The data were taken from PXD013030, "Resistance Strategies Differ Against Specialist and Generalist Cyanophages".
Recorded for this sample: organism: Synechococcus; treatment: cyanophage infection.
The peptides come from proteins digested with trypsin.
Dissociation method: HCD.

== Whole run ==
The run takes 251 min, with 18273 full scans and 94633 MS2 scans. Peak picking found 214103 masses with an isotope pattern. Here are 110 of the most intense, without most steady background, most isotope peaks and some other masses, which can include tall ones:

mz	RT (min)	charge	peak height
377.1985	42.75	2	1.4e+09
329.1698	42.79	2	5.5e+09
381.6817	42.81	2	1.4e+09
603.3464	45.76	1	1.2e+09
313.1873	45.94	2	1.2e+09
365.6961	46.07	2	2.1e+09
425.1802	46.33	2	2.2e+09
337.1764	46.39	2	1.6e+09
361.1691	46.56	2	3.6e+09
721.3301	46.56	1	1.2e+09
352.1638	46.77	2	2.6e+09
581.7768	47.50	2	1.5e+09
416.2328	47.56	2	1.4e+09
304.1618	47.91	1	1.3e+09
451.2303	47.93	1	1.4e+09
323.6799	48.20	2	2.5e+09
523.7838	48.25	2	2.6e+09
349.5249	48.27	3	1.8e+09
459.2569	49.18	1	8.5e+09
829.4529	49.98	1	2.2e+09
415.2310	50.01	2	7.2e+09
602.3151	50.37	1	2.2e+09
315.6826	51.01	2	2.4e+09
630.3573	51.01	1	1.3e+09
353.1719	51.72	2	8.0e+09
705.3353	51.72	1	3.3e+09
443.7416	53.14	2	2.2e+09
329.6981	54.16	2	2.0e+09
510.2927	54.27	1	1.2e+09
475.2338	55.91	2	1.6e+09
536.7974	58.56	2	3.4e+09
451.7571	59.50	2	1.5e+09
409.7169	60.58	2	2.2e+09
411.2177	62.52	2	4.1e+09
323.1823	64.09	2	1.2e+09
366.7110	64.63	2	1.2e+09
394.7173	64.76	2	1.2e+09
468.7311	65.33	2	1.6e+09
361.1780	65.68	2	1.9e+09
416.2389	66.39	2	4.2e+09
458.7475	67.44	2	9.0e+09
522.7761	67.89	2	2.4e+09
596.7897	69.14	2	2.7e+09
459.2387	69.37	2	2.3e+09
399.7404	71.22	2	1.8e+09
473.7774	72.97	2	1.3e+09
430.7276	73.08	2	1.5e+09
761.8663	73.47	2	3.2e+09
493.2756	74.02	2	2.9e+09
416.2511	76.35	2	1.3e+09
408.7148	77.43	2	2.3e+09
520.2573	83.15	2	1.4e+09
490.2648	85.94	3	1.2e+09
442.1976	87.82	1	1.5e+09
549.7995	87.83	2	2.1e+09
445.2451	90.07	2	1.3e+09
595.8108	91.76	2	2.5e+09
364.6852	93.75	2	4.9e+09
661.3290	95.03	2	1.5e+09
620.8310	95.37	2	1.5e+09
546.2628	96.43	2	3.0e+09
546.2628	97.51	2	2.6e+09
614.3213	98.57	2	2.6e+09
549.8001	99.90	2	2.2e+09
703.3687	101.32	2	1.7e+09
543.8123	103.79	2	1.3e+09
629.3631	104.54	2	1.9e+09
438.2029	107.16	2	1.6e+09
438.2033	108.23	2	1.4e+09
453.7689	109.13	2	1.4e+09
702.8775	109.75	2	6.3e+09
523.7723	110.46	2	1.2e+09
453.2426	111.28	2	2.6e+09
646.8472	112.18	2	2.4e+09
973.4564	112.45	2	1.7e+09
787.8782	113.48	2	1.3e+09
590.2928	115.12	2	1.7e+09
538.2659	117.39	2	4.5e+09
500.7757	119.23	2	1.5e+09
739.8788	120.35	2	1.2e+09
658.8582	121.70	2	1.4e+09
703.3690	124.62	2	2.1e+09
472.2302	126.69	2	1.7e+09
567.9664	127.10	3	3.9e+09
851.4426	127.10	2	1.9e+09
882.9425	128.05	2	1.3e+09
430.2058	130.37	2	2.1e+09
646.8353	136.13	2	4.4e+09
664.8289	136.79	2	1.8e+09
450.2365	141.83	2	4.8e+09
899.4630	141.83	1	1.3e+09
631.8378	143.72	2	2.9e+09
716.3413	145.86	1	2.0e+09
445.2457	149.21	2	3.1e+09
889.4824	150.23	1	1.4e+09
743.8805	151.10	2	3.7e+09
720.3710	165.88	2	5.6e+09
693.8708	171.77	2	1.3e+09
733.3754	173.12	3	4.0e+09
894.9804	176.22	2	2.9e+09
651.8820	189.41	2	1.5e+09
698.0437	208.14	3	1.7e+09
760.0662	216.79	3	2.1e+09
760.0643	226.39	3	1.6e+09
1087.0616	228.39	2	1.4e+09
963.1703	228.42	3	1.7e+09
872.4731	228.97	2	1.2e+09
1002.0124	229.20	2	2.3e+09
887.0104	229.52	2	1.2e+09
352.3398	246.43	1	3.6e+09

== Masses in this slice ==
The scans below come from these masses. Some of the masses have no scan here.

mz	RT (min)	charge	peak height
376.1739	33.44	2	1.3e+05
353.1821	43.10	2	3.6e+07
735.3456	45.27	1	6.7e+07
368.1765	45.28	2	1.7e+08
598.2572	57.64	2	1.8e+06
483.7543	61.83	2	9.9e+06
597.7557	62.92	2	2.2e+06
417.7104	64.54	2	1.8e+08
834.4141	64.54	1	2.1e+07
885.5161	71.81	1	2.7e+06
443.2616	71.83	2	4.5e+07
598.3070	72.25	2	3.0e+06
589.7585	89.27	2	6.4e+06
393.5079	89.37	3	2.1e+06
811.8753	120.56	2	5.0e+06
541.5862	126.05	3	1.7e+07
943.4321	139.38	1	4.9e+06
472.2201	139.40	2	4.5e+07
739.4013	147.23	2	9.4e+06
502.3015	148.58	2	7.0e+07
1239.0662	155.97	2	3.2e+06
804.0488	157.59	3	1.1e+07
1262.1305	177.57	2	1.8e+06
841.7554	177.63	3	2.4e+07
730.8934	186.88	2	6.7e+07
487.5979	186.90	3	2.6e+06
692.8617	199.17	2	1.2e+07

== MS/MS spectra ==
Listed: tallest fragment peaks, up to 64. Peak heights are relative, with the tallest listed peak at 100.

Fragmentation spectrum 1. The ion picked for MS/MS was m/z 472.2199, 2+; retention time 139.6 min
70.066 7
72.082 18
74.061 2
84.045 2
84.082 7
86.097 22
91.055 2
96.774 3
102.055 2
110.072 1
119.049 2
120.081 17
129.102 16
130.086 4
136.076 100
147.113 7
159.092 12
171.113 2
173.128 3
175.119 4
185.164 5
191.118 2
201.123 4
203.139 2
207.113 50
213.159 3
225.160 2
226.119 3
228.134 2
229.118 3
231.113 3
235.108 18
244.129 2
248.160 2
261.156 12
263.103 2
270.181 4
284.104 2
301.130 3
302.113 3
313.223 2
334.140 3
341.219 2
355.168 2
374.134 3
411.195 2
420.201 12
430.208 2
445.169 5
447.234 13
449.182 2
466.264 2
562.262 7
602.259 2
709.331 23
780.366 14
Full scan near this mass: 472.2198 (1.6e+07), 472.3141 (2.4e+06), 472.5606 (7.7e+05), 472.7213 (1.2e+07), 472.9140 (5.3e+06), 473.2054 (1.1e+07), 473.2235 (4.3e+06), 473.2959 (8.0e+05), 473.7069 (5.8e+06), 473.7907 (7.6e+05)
Proposed peptide: YAFDWNK, 99%
Interpreted peaks:
- y1, 147.113
- y2, 261.156
- y3, 447.234
- y4, 562.262
- y5, 709.331
- y5++, 355.168
- y6, 780.366
- b2, 235.108
- y1-H2O, 129.102
- y1-NH3, 130.086
- y2-NH3, 244.129
- y3-NH3, 430.208
- a2, 207.113
- int FD, 263.103
- int WN, 301.130
- int DW, 302.113
- int AFD, 334.140
- int FDW, 449.182
- immonium K-NH3, 84.082
- immonium F, 120.081
- immonium Y, 136.076
- immonium W, 159.092

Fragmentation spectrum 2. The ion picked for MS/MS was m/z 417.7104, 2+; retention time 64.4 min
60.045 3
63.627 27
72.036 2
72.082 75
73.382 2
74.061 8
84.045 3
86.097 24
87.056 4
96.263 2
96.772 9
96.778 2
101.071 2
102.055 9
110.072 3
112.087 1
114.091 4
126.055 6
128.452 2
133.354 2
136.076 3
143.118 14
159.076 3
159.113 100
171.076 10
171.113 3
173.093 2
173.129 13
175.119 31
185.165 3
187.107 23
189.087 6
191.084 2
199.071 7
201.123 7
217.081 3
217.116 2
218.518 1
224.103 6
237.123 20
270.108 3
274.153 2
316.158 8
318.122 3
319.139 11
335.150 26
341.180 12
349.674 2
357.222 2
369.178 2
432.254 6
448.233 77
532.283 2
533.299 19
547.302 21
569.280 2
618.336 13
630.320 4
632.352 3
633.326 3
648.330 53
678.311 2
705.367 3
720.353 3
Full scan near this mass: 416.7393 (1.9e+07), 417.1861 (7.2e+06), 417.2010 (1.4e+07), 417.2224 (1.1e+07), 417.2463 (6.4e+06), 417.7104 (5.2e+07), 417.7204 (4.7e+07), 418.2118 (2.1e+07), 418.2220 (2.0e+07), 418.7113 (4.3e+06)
Proposed peptide: ESAVLC[+57.0215]R, 95%
Interpreted peaks:
- y1, 175.119
- y2, 335.150
- y3, 448.233
- y4, 547.302
- y4++, 274.153
- y5, 618.336
- y6, 705.367
- b2, 217.081
- y2-NH3, 318.122
- b2-H2O, 199.071
- b3-H2O, 270.108
- b4-H2O, 369.178
- a1, 102.055
- a2, 189.087
- int AV-CO, 143.118
- int SA, 159.076
- int AV, 171.113
- immonium S, 60.045
- immonium V, 72.082
- immonium E-H2O, 84.045
- immonium L/I, 86.097
- immonium R-NH3, 112.087

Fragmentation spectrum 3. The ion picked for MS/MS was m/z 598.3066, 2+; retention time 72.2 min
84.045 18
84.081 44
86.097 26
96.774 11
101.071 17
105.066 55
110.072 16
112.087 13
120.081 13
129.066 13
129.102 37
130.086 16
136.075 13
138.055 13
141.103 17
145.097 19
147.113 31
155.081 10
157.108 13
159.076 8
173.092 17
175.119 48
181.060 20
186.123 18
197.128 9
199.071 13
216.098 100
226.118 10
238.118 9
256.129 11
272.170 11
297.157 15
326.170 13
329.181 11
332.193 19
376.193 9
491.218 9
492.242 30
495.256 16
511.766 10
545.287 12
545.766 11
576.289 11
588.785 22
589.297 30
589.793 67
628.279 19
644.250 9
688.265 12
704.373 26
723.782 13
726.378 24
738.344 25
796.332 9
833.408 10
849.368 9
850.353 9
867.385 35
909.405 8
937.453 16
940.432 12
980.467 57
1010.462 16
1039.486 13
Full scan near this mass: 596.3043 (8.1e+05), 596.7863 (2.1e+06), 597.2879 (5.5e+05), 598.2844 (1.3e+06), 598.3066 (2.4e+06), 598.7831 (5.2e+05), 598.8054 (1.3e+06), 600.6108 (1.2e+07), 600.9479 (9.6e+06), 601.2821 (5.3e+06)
Proposed peptide: RVYLGDETSR, 75%; or something else, 25%
Interpreted peaks:
- y1, 175.119
- y4, 492.242
- y8, 940.432
- y9, 1039.486
- b6, 704.373
- b7, 833.408
- y1-H2O, 157.108
- prec-H2O++, 589.297
- prec-NH3++, 589.793
- immonium E-H2O, 84.045
- immonium L/I, 86.097
- immonium R-NH3, 112.087
- immonium Y, 136.075

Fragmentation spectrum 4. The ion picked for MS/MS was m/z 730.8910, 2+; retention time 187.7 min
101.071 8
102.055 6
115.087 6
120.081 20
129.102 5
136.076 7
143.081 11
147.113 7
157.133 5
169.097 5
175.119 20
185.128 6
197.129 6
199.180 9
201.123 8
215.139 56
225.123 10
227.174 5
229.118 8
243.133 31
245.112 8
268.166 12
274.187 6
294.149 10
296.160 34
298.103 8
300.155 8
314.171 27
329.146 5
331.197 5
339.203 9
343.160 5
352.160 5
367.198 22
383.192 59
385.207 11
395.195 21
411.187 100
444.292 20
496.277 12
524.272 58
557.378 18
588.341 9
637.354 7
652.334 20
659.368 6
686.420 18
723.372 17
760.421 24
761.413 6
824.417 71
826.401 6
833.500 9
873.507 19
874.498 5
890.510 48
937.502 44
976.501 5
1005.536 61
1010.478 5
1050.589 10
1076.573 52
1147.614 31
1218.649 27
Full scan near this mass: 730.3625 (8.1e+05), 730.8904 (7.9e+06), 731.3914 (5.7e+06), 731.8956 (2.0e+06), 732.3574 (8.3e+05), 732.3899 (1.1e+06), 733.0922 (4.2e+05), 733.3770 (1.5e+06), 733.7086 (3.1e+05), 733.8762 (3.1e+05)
Proposed peptide: [-17.0265]-QADLLITAGTVTM[+15.9949]K, 99%
Interpreted peaks:
- y1, 147.113
- y2, 294.149
- y3, 395.195
- y6, 652.334
- y7, 723.372
- y8, 824.417
- y9, 937.502
- y10, 1050.589
- b3, 298.103
- b4, 411.187
- b5, 524.272
- b6, 637.354
- y1-H2O, 129.102
- y3-CH4SO, 331.197
- y7-CH4SO, 659.368
- y8-CH4SO, 760.421
- y9-CH4SO, 873.507
- a4, 383.192
- a5, 496.277
- int ADL, 300.155
- immonium Q, 101.071

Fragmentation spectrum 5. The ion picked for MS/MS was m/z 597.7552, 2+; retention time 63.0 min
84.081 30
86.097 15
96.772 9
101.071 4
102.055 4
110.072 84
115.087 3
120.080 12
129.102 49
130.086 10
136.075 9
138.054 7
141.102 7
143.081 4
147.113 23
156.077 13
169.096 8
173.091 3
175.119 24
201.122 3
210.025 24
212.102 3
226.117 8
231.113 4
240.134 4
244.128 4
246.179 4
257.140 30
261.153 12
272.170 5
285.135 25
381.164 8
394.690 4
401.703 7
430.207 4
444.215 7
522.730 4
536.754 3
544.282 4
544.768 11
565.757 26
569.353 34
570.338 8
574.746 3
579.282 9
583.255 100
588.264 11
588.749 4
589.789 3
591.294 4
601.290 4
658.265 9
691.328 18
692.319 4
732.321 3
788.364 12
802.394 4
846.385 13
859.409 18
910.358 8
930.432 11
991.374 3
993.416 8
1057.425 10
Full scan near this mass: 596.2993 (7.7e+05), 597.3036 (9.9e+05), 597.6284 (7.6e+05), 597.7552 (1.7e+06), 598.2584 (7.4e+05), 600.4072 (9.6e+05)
Proposed peptide: HFNMGAM[+15.9949]ENK, 90%; or HFNM[+15.9949]GAMENK, 10%
The site of the modification is ambiguous.
Interpreted peaks, assuming the first:
- y1, 147.113
- y2, 261.153
- y8, 910.358
- y9, 1057.425
- b2, 285.135
- b6, 658.265
- y1-H2O, 129.102
- y1-NH3, 130.086
- y2-NH3, 244.128
- y6-CH4SO, 601.290
- y7-CH4SO, 732.321
- b3-H2O, 381.164
- a2, 257.140
- prec-H2O++, 588.749
- immonium E, 102.055
- immonium H, 110.072
- immonium F, 120.080

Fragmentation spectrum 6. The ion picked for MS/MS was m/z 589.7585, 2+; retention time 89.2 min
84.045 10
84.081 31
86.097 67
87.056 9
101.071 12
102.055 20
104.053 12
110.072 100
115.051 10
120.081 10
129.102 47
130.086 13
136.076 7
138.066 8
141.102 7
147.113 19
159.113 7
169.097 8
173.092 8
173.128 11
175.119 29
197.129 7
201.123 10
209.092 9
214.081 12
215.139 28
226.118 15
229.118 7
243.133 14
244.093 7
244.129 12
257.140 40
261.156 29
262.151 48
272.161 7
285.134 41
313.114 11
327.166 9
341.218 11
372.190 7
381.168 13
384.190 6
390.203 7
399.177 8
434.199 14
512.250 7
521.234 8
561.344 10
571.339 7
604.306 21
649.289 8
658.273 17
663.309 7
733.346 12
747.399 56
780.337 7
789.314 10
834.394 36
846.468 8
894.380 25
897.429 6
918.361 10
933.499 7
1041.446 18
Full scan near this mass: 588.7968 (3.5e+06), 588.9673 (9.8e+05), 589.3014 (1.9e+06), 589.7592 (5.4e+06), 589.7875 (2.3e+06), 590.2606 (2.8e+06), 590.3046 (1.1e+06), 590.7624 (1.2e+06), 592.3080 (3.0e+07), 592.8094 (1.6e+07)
Compared with scan 5, the neutral mass is about 15.99 Da lighter. The peaks in common include scan 5's b2, b6, y1 and y2. Moved by the same mass: scan 5's y8 to 894.380, y9 to 1041.446.
Proposed peptide: HFNMGAMENK, 99%
Interpreted peaks:
- y1, 147.113
- y2, 261.156
- y3, 390.203
- y4, 521.234
- y7, 780.337
- y8, 894.380
- y9, 1041.446
- b2, 285.134
- b3, 399.177
- b6, 658.273
- b7, 789.314
- b8, 918.361
- y1-H2O, 129.102
- y1-NH3, 130.086
- y2-NH3, 244.129
- y3-H2O, 372.190
- b3-H2O, 381.168
- a2, 257.140
- immonium E-H2O, 84.045
- immonium K-NH3, 84.081
- immonium N, 87.056
- immonium E, 102.055
- immonium M, 104.053
- immonium H, 110.072
- immonium F, 120.081

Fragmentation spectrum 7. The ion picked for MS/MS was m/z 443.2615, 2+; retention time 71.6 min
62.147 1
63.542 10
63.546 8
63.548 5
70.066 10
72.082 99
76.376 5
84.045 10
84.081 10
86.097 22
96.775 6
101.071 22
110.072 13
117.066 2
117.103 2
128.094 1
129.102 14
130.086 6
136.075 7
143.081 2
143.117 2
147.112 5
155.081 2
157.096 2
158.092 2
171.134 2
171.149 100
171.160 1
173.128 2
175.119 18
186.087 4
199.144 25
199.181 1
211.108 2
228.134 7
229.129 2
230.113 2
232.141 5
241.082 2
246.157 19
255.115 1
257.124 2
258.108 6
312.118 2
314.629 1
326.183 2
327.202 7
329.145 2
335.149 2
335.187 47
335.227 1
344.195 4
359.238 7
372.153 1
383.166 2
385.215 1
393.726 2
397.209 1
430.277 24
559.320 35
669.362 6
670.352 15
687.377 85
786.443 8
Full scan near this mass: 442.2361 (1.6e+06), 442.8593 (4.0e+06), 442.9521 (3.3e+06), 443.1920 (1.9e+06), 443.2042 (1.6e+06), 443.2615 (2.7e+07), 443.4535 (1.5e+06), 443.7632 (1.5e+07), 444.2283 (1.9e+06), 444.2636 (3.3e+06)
Proposed peptide: VVQEALAR, 99%
Interpreted peaks:
- y1, 175.119
- y2, 246.157
- y3, 359.238
- y4, 430.277
- y5, 559.320
- y6, 687.377
- y6++, 344.195
- y7, 786.443
- y7++, 393.726
- b2, 199.144
- b3, 327.202
- y1-NH3, 158.092
- y2-NH3, 229.129
- y6-H2O, 669.362
- y6-NH3, 670.352
- y6-H2O++, 335.187
- y7-NH3++, 385.215
- a2, 171.149
- int VQ, 228.134
- int QE-CO, 230.113
- int QE, 258.108
- int QEA, 329.145
- immonium V, 72.082
- immonium E-H2O, 84.045
- immonium L/I, 86.097
- immonium Q, 101.071

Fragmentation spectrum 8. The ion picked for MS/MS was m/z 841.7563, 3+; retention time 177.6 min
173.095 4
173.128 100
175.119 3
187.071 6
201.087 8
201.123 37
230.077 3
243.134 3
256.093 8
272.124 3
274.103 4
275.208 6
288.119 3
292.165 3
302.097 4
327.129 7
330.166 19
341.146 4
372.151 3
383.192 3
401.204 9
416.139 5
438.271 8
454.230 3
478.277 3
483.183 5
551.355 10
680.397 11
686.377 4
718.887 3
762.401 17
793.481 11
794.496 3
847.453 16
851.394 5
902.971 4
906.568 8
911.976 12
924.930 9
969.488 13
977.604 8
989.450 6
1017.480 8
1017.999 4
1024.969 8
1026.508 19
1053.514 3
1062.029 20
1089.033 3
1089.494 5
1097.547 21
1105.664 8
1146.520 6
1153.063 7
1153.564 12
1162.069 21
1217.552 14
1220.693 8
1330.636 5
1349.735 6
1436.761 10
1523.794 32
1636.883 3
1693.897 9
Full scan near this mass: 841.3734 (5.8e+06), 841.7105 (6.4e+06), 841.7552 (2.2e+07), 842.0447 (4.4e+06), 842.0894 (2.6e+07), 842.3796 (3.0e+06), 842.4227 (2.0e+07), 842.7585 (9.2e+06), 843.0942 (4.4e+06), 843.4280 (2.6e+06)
Proposed peptide: SIEAANDEGISSEDQALLELYKK, 99%
Interpreted peaks:
- y2, 275.208
- y3, 438.271
- y4, 551.355
- y5, 680.397
- y6, 793.481
- y7, 906.568
- y8, 977.604
- y9, 1105.664
- y10, 1220.693
- y11, 1349.735
- y12, 1436.761
- y12++, 718.887
- y13, 1523.794
- y13++, 762.401
- y14, 1636.883
- y15, 1693.897
- y15++, 847.453
- y16++, 911.976
- y17++, 969.488
- y18++, 1026.508
- y19++, 1062.029
- y20++, 1097.547
- y21++, 1162.069
- b2, 201.123
- b3, 330.166
- b4, 401.204
- y16-H2O++, 902.971
- y18-NH3++, 1017.999
- y19-NH3++, 1053.514
- y20-NH3++, 1089.033
- y21-H2O++, 1153.063
- y21-NH3++, 1153.564
- b4-H2O, 383.192
- b5-H2O, 454.230
- a2, 173.128
- int EG, 187.071
- int EA, 201.087
- int ND, 230.077
- int IE, 243.134
- int EAA, 272.124
- int YK, 292.165
- int DEG, 302.097
- int AAND, 372.151
- int NDEG, 416.139

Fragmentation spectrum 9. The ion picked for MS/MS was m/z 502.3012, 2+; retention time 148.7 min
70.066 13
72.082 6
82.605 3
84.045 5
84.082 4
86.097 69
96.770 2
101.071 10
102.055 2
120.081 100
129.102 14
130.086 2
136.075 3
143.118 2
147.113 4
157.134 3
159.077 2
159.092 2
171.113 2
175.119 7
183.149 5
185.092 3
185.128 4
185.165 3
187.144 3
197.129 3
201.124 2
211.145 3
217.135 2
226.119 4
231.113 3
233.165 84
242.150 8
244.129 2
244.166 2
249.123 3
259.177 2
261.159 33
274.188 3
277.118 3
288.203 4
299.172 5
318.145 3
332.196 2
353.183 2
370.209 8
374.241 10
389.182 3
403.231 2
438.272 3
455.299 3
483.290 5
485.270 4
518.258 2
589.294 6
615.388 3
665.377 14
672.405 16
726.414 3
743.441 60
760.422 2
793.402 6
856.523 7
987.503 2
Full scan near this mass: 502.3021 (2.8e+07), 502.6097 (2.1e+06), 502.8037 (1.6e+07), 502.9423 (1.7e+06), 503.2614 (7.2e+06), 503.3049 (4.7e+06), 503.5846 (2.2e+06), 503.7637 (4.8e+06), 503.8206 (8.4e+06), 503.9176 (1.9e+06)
Proposed peptide: FLAGLQLNK, 99%
Interpreted peaks:
- y1, 147.113
- y3, 374.241
- y5, 615.388
- y6, 672.405
- y8, 856.523
- b2, 261.159
- b3, 332.196
- b7, 743.441
- y1-H2O, 129.102
- y1-NH3, 130.086
- y2-NH3, 244.129
- y4-NH3, 485.270
- b7-NH3, 726.414
- a2, 233.165
- int GL-CO, 143.118
- int LA-CO, 157.134
- int GL, 171.113
- int LA, 185.128
- int LQ, 242.150
- int GLQ, 299.172
- int AGLQ, 370.209
- immonium Q-NH3, 84.045
- immonium K-NH3, 84.082
- immonium L/I, 86.097
- immonium Q, 101.071
- immonium F, 120.081

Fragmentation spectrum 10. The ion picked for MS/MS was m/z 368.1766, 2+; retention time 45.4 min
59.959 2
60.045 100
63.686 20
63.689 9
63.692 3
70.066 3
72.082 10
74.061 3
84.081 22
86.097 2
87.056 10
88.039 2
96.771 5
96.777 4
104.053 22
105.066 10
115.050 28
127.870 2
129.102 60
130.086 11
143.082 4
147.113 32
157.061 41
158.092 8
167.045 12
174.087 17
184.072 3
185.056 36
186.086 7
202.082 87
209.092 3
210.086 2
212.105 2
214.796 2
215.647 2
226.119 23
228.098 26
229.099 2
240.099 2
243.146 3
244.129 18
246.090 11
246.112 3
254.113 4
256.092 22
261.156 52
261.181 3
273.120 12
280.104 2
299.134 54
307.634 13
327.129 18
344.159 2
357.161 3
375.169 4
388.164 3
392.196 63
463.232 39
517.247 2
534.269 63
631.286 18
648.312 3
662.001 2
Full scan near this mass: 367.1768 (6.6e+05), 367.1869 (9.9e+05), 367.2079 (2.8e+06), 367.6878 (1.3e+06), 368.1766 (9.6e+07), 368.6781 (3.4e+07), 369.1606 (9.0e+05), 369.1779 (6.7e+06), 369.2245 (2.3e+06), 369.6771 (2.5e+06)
Proposed peptide: SNAAMNK, 99%
Interpreted peaks:
- y1, 147.113
- y2, 261.156
- y3, 392.196
- y4, 463.232
- y5, 534.269
- y6, 648.312
- b2, 202.082
- b3, 273.120
- b4, 344.159
- y1-H2O, 129.102
- y1-NH3, 130.086
- y2-H2O, 243.146
- y2-NH3, 244.129
- y3-NH3, 375.169
- y5-NH3, 517.247
- y6-NH3, 631.286
- b2-H2O, 184.072
- b2-NH3, 185.056
- b3-NH3, 256.092
- b4-NH3, 327.129
- a1, 60.045
- a2, 174.087
- int AA, 143.082
- int NA-CO, 158.092
- int NA, 186.086
- int MN, 246.090
- int NAAM, 388.164
- immonium K-NH3, 84.081
- immonium N, 87.056
- immonium M, 104.053

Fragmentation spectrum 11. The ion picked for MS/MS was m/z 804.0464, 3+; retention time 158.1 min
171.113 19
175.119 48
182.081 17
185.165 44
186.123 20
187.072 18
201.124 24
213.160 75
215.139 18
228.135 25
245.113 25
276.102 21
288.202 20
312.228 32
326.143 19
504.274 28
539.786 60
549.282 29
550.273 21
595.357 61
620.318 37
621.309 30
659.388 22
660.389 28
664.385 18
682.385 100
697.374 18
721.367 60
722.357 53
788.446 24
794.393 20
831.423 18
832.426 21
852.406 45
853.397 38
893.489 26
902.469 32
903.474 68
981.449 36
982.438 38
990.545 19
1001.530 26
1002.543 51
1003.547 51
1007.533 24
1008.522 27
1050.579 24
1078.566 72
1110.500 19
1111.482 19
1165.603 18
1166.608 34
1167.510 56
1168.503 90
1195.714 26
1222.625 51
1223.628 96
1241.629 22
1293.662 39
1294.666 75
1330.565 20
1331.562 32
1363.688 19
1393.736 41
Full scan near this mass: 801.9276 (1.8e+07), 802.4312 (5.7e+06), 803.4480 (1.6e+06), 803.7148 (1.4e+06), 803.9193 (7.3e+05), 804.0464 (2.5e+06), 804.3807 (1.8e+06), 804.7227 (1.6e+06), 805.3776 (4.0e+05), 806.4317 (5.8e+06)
Proposed peptide: not identified

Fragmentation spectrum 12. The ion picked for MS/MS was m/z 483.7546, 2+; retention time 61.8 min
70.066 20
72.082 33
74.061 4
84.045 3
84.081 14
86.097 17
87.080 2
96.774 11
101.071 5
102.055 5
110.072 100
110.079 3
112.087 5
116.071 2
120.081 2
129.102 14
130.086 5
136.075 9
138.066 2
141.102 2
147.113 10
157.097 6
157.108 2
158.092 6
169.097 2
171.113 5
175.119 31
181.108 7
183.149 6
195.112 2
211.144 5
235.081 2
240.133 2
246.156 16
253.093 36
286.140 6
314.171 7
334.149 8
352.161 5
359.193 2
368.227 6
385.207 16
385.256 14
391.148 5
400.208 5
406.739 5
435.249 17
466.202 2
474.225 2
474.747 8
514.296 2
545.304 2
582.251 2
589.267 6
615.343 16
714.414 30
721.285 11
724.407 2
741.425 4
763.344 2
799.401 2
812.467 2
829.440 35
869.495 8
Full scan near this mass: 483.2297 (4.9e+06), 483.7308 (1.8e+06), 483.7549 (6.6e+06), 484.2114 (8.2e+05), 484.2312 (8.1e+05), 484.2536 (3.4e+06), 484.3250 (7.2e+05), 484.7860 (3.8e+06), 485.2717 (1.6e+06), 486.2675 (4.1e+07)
Proposed peptide: HDVTEPIR, 99%
Interpreted peaks:
- y1, 175.119
- y3, 385.256
- y4, 514.296
- y5, 615.343
- y6, 714.414
- y7, 829.440
- b2, 253.093
- b3, 352.161
- b5, 582.251
- y1-H2O, 157.108
- y1-NH3, 158.092
- y3-NH3, 368.227
- b2-H2O, 235.081
- b3-H2O, 334.149
- prec-H2O++, 474.747
- int PI-CO, 183.149
- int PI, 211.144
- immonium P, 70.066
- immonium V, 72.082
- immonium T, 74.061
- immonium E-H2O, 84.045
- immonium L/I, 86.097
- immonium E, 102.055
- immonium H, 110.072
- immonium R-NH3, 112.087

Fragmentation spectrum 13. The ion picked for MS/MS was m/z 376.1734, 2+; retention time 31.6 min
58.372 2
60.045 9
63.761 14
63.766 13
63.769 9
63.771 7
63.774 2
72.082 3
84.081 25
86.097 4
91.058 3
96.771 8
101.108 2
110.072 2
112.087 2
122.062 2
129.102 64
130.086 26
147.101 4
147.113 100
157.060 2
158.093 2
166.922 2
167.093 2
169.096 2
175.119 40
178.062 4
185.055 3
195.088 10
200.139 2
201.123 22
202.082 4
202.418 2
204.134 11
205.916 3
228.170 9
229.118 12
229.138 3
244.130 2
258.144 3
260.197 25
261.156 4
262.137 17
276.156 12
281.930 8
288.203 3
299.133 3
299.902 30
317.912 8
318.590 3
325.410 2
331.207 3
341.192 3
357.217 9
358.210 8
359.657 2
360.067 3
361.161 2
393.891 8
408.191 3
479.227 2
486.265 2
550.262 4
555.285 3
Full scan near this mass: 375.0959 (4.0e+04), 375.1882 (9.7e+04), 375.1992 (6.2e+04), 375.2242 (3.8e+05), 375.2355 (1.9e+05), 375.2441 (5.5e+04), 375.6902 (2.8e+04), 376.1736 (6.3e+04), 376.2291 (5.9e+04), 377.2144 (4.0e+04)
Against scan 10, this peptide measures about 15.99 Da heavier. Shared peaks include that scan's b2, y1 and y2. Moved by the same mass: scan 10's y3 to 408.191, y4 to 479.227, y5 to 550.262.
Proposed peptide: SNAAM[+15.9949]NK, 98%
Interpreted peaks:
- y1, 147.113
- y2, 261.156
- y3, 408.191
- y4, 479.227
- y5, 550.262
- b2, 202.082
- y1-H2O, 129.102
- y1-NH3, 130.086
- y2-NH3, 244.130
- y5-CH4SO, 486.265
- b2-NH3, 185.055
- a1, 60.045
- immonium K-NH3, 84.081
- immonium K, 101.108

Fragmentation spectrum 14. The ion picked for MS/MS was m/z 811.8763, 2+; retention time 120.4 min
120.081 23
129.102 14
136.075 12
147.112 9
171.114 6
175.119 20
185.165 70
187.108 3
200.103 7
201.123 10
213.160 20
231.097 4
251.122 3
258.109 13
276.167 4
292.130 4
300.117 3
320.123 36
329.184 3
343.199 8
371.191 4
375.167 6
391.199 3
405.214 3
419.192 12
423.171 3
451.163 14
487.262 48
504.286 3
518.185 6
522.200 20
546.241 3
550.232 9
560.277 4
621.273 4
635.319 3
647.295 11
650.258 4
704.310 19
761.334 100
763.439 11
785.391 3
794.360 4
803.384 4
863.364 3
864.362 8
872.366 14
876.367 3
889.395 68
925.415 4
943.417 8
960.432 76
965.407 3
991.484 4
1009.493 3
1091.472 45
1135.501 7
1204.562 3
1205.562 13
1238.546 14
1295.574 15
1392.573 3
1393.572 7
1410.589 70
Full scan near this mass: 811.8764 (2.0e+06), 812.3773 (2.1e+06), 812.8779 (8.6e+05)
Proposed peptide: VIDGFMAQGGC[+57.0215]PNSR[+14.0157], 55%; or something else, 45%
Interpreted peaks:
- y2, 276.167
- y4, 487.262
- y5, 647.295
- y6, 704.310
- y7, 761.334
- y8, 889.395
- y9, 960.432
- y10, 1091.472
- y10++, 546.241
- y11, 1238.546
- y12, 1295.574
- y13, 1410.589
- b2, 213.160
- y8-NH3, 872.366
- y13-H2O, 1392.573
- y13-NH3, 1393.572
- a2, 185.165
- int AQ, 200.103
- int DGF, 320.123
- int DGFM, 451.163
- immonium F, 120.081

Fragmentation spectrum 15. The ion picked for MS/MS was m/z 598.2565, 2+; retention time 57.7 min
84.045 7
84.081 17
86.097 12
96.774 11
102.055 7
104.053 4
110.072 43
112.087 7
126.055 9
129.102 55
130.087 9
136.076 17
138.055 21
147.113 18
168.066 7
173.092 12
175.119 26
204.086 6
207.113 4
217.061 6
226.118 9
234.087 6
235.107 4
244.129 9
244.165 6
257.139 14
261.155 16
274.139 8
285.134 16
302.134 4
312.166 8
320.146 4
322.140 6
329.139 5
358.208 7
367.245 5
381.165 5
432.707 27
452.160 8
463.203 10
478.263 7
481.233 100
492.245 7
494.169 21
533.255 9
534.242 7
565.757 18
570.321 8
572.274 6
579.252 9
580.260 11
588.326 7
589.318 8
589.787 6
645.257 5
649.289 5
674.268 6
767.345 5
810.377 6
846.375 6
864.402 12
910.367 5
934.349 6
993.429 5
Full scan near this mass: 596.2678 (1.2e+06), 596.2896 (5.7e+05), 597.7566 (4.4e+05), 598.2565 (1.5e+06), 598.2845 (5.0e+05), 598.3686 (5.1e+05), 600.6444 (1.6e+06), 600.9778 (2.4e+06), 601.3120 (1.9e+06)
Proposed peptide: HFNM[+15.9949]GAMENK selected as M+1, 98%
Interpreted peaks:
- y1, 147.113
- y2, 261.155
- y6, 649.289
- y8, 910.367
- b2, 285.134
- b6, 674.268
- b8, 934.349
- y1-H2O, 129.102
- y1-NH3, 130.087
- y2-NH3, 244.129
- y8-CH4SO, 846.375
- b3-H2O, 381.165
- a2, 257.139
- prec-CH4SO++, 565.757
- immonium E-H2O, 84.045
- immonium K-NH3, 84.081
- immonium E, 102.055
- immonium M, 104.053
- immonium H, 110.072

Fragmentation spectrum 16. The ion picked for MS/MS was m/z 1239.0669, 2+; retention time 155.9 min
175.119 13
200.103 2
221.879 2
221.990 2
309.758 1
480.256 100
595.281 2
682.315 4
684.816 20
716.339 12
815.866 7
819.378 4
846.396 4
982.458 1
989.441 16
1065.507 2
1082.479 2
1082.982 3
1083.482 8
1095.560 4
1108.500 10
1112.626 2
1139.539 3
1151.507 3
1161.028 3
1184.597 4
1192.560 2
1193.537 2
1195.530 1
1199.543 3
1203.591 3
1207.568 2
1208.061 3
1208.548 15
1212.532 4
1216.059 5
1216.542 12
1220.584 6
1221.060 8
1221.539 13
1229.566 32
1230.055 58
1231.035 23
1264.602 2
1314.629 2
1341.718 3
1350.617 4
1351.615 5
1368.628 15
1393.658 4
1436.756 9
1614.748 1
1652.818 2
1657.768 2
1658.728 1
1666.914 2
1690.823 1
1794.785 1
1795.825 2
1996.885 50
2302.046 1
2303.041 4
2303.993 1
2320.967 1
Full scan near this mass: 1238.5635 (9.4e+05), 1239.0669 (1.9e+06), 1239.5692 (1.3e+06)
Proposed peptide: AQLGEAFEFDRETYHSDGTFR selected as M+1, 99%
Interpreted peaks:
- y1, 175.119
- y4, 480.256
- y5, 595.281
- y6, 682.315
- y7, 819.378
- y9, 1083.482
- y10, 1212.532
- y11, 1368.628
- y11++, 684.816
- y13++, 815.866
- y16++, 989.441
- y18++, 1082.479
- b2, 200.103
- b8, 846.396
- b10, 1108.500
- b11, 1264.602
- b12, 1393.658
- b14, 1657.768
- b15, 1794.785
- b17, 1996.885
- b20, 2302.046
- b20++, 1151.507
- y11-H2O, 1350.617
- y11-NH3, 1351.615
- prec-H2O++, 1229.566
- prec-NH3++, 1230.055
- y18++ iso1, 1082.982
- b20 iso1, 2303.041

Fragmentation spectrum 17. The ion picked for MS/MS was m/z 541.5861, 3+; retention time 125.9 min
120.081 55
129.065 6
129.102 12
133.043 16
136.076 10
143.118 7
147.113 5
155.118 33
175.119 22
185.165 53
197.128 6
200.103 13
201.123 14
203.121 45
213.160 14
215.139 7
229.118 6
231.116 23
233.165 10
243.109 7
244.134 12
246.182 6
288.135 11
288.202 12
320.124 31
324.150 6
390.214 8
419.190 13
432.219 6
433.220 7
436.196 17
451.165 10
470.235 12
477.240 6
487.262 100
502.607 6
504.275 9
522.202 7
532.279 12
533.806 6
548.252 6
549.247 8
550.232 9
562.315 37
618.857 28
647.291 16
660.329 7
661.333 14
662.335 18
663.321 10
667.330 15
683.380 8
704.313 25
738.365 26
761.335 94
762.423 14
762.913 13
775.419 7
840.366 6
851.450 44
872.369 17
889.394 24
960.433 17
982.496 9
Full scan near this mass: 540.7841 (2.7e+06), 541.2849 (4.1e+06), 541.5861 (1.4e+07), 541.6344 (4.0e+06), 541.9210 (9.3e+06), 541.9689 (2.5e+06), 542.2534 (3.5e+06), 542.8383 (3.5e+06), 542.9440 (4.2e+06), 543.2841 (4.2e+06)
Proposed peptide: VIDGFMAQGGC[+57.0215]PNSR[+14.0157], 40%; or something else, 60%
Interpreted peaks:
- y3, 390.214
- y4, 487.262
- y4++, 244.134
- y5, 647.291
- y5++, 324.150
- y6, 704.313
- y7, 761.335
- y8, 889.394
- y9, 960.433
- b2, 213.160
- b5, 532.279
- b6, 663.321
- y4-NH3, 470.235
- y8-NH3, 872.369
- y8-H2O++, 436.196
- a2, 185.165
- int AQ, 200.103
- int ID-CO, 201.123
- int ID, 229.118
- int QGG, 243.109
- int DGF, 320.124
- int DGFM, 451.165
- immonium F, 120.081
- immonium C(cam), 133.043

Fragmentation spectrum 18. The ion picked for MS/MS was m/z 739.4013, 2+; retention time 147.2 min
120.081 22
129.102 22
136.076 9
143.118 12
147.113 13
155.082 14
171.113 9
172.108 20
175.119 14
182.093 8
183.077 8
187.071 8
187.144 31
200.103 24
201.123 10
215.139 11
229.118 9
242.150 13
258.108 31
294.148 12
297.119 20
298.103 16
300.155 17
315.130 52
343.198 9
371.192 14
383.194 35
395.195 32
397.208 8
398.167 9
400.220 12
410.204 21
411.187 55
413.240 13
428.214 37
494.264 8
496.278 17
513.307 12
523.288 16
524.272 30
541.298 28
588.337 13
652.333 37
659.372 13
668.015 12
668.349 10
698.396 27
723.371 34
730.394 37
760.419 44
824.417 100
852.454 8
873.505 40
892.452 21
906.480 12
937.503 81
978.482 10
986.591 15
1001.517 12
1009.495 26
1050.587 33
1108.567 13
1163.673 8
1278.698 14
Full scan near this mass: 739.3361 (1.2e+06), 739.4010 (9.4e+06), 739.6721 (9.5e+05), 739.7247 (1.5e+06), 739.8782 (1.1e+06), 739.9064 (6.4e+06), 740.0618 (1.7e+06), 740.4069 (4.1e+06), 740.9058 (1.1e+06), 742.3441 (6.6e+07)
Against scan 4, the neutral mass is about 17.02 Da heavier. Shared peaks include that scan's y1, y2, y3, y6, y7, y8, y9 and y10. Shifted by that mass: scan 4's b3 to 315.130, b4 to 428.214, b5 to 541.298.
Proposed peptide: QADLLITAGTVTM[+15.9949]K, 99%
Interpreted peaks:
- y1, 147.113
- y2, 294.148
- y3, 395.195
- y4, 494.264
- y6, 652.333
- y7, 723.371
- y8, 824.417
- y9, 937.503
- y10, 1050.587
- y11, 1163.673
- y12, 1278.698
- b2, 200.103
- b3, 315.130
- b4, 428.214
- b5, 541.298
- y1-H2O, 129.102
- y6-CH4SO, 588.337
- y7-CH4SO, 659.372
- y8-CH4SO, 760.419
- y9-CH4SO, 873.505
- y10-CH4SO, 986.591
- b2-H2O, 182.093
- b2-NH3, 183.077
- b3-H2O, 297.119
- b3-NH3, 298.103
- b4-H2O, 410.204
- b4-NH3, 411.187
- b5-H2O, 523.288
- b5-NH3, 524.272
- a2, 172.108
- a4, 400.220
- a5, 513.307
- prec-H2O++, 730.394
- int AD, 187.071
- int IT-CO, 187.144
- int TV, 201.123
- int IT, 215.139
- int DL, 229.118
- int ADL, 300.155
- int ITAG, 343.198
- int ADLL, 413.240

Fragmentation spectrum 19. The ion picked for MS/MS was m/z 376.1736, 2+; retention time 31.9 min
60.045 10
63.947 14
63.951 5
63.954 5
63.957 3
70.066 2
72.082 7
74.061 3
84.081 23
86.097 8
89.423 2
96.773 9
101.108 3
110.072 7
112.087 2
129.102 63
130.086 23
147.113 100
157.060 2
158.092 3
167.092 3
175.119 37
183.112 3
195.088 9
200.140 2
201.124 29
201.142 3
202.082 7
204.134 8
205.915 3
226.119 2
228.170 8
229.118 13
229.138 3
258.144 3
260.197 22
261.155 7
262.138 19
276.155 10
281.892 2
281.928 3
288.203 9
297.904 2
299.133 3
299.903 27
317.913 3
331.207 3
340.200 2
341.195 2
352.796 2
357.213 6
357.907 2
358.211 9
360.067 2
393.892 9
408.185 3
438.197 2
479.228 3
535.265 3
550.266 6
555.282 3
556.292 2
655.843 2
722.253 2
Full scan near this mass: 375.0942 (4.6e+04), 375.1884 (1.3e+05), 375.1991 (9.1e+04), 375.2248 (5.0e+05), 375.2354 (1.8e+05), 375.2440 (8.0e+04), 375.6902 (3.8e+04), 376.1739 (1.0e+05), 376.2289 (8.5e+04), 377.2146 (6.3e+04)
Same precursor as scan 13 and at about the same time. Recurring here: scan 13's b2, y1, y2, y4 and y5.
Proposed peptide: SNAAM[+15.9949]NK, 98%
Interpreted peaks:
- y1, 147.113
- y2, 261.155
- y4, 479.228
- y5, 550.266
- b2, 202.082
- y1-H2O, 129.102
- y1-NH3, 130.086
- a1, 60.045
- immonium K-NH3, 84.081
- immonium K, 101.108

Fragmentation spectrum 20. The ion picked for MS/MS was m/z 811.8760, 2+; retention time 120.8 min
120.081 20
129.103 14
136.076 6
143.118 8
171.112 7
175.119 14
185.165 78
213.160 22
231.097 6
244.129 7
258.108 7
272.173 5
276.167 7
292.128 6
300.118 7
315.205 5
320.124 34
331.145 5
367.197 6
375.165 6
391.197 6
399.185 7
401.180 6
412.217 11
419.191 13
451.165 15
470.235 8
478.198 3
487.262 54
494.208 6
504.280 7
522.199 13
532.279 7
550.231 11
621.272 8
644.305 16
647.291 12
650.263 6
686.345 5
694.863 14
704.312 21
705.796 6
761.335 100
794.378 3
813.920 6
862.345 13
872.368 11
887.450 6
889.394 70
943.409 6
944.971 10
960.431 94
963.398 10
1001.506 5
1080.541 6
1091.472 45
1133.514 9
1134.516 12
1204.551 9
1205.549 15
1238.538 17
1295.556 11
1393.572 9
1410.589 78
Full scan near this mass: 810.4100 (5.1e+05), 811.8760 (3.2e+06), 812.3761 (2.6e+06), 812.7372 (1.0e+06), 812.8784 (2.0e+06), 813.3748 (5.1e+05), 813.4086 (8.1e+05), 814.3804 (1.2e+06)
Proposed peptide: VIDGFMAQGGC[+57.0215]PNSR[+14.0157], 45%; or something else, 55%
Interpreted peaks:
- y2, 276.167
- y4, 487.262
- y5, 647.291
- y6, 704.312
- y7, 761.335
- y8, 889.394
- y9, 960.431
- y10, 1091.472
- y11, 1238.538
- y12, 1295.556
- y13, 1410.589
- y13++, 705.796
- b2, 213.160
- b5, 532.279
- y4-NH3, 470.235
- y8-NH3, 872.368
- y9-NH3, 943.409
- y13-NH3, 1393.572
- b4-H2O, 367.197
- a2, 185.165
- a5, 504.280
- int DGF, 320.124
- int MAQ, 331.145
- int DGFM, 451.165
- immonium F, 120.081

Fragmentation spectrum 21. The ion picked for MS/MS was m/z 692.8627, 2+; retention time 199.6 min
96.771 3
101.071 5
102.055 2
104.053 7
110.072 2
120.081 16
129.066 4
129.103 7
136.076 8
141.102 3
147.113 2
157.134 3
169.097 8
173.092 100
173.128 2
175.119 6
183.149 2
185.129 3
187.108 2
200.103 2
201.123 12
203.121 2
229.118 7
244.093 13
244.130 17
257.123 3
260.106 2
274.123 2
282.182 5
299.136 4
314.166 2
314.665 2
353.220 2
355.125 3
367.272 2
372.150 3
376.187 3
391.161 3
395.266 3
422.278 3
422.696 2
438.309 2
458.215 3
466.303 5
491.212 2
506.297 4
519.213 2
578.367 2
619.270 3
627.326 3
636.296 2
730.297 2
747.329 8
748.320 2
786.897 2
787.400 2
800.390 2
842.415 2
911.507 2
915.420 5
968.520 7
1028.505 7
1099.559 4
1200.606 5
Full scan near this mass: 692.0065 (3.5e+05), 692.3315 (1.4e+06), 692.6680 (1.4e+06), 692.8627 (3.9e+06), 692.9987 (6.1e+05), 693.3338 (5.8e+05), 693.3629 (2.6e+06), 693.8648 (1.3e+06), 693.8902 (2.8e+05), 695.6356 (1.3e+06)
Proposed peptide: DLFDQQPALIAPG, 99%
Interpreted peaks:
- y2, 173.092
- y3, 244.130
- b2, 229.118
- b3, 376.187
- b4, 491.212
- b5, 619.270
- b6, 747.329
- b8, 915.420
- b9, 1028.505
- b6-NH3, 730.297
- a2, 201.123
- int PA-CO, 141.102
- int AL-CO, 157.134
- int PA, 169.097
- int AL, 185.129
- int DQ, 244.093
- int QQ, 257.123
- int PAL, 282.182
- int DQQ, 372.150
- int FDQ, 391.161
- int PALI, 395.266
- int PALIA, 466.303
- immonium Q, 101.071
- immonium F, 120.081

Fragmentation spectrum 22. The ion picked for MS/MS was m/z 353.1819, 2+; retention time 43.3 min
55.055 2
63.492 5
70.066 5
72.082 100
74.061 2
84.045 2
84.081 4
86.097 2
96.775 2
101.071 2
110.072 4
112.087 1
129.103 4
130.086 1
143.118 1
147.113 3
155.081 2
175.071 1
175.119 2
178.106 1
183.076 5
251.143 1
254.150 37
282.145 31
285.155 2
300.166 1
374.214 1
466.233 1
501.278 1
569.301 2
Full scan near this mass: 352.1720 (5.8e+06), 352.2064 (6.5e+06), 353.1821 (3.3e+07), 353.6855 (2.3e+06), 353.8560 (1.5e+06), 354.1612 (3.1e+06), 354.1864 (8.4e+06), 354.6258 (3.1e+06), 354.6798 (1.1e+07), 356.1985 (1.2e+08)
Proposed peptide: unidentified

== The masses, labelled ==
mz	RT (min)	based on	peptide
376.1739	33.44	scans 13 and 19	SNAAM[+15.9949]NK
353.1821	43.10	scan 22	unknown
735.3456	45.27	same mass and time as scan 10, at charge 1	SNAAMNK
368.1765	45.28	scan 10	SNAAMNK
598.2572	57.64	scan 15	HFNM[+15.9949]GAMENK selected as M+1
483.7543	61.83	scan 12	HDVTEPIR
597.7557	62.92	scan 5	HFNMGAM[+15.9949]ENK (site uncertain)
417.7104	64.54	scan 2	ESAVLC[+57.0215]R
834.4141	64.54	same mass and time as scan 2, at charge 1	ESAVLC[+57.0215]R
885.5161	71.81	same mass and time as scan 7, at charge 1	VVQEALAR
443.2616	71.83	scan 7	VVQEALAR
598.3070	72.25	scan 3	RVYLGDETSR (uncertain)
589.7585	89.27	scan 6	HFNMGAMENK
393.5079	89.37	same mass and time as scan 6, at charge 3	HFNMGAMENK
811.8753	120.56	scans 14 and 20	VIDGFMAQGGC[+57.0215]PNSR[+14.0157] (uncertain)
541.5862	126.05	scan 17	VIDGFMAQGGC[+57.0215]PNSR[+14.0157] (only a guess)
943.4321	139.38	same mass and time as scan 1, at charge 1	YAFDWNK
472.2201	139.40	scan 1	YAFDWNK
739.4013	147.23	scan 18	QADLLITAGTVTM[+15.9949]K
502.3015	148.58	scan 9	FLAGLQLNK
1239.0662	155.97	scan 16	AQLGEAFEFDRETYHSDGTFR selected as M+1
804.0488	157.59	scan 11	unknown
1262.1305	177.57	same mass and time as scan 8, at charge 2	SIEAANDEGISSEDQALLELYKK
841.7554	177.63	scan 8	SIEAANDEGISSEDQALLELYKK
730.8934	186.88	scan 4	[-17.0265]-QADLLITAGTVTM[+15.9949]K
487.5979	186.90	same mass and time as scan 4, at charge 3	[-17.0265]-QADLLITAGTVTM[+15.9949]K
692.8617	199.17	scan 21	DLFDQQPALIAPG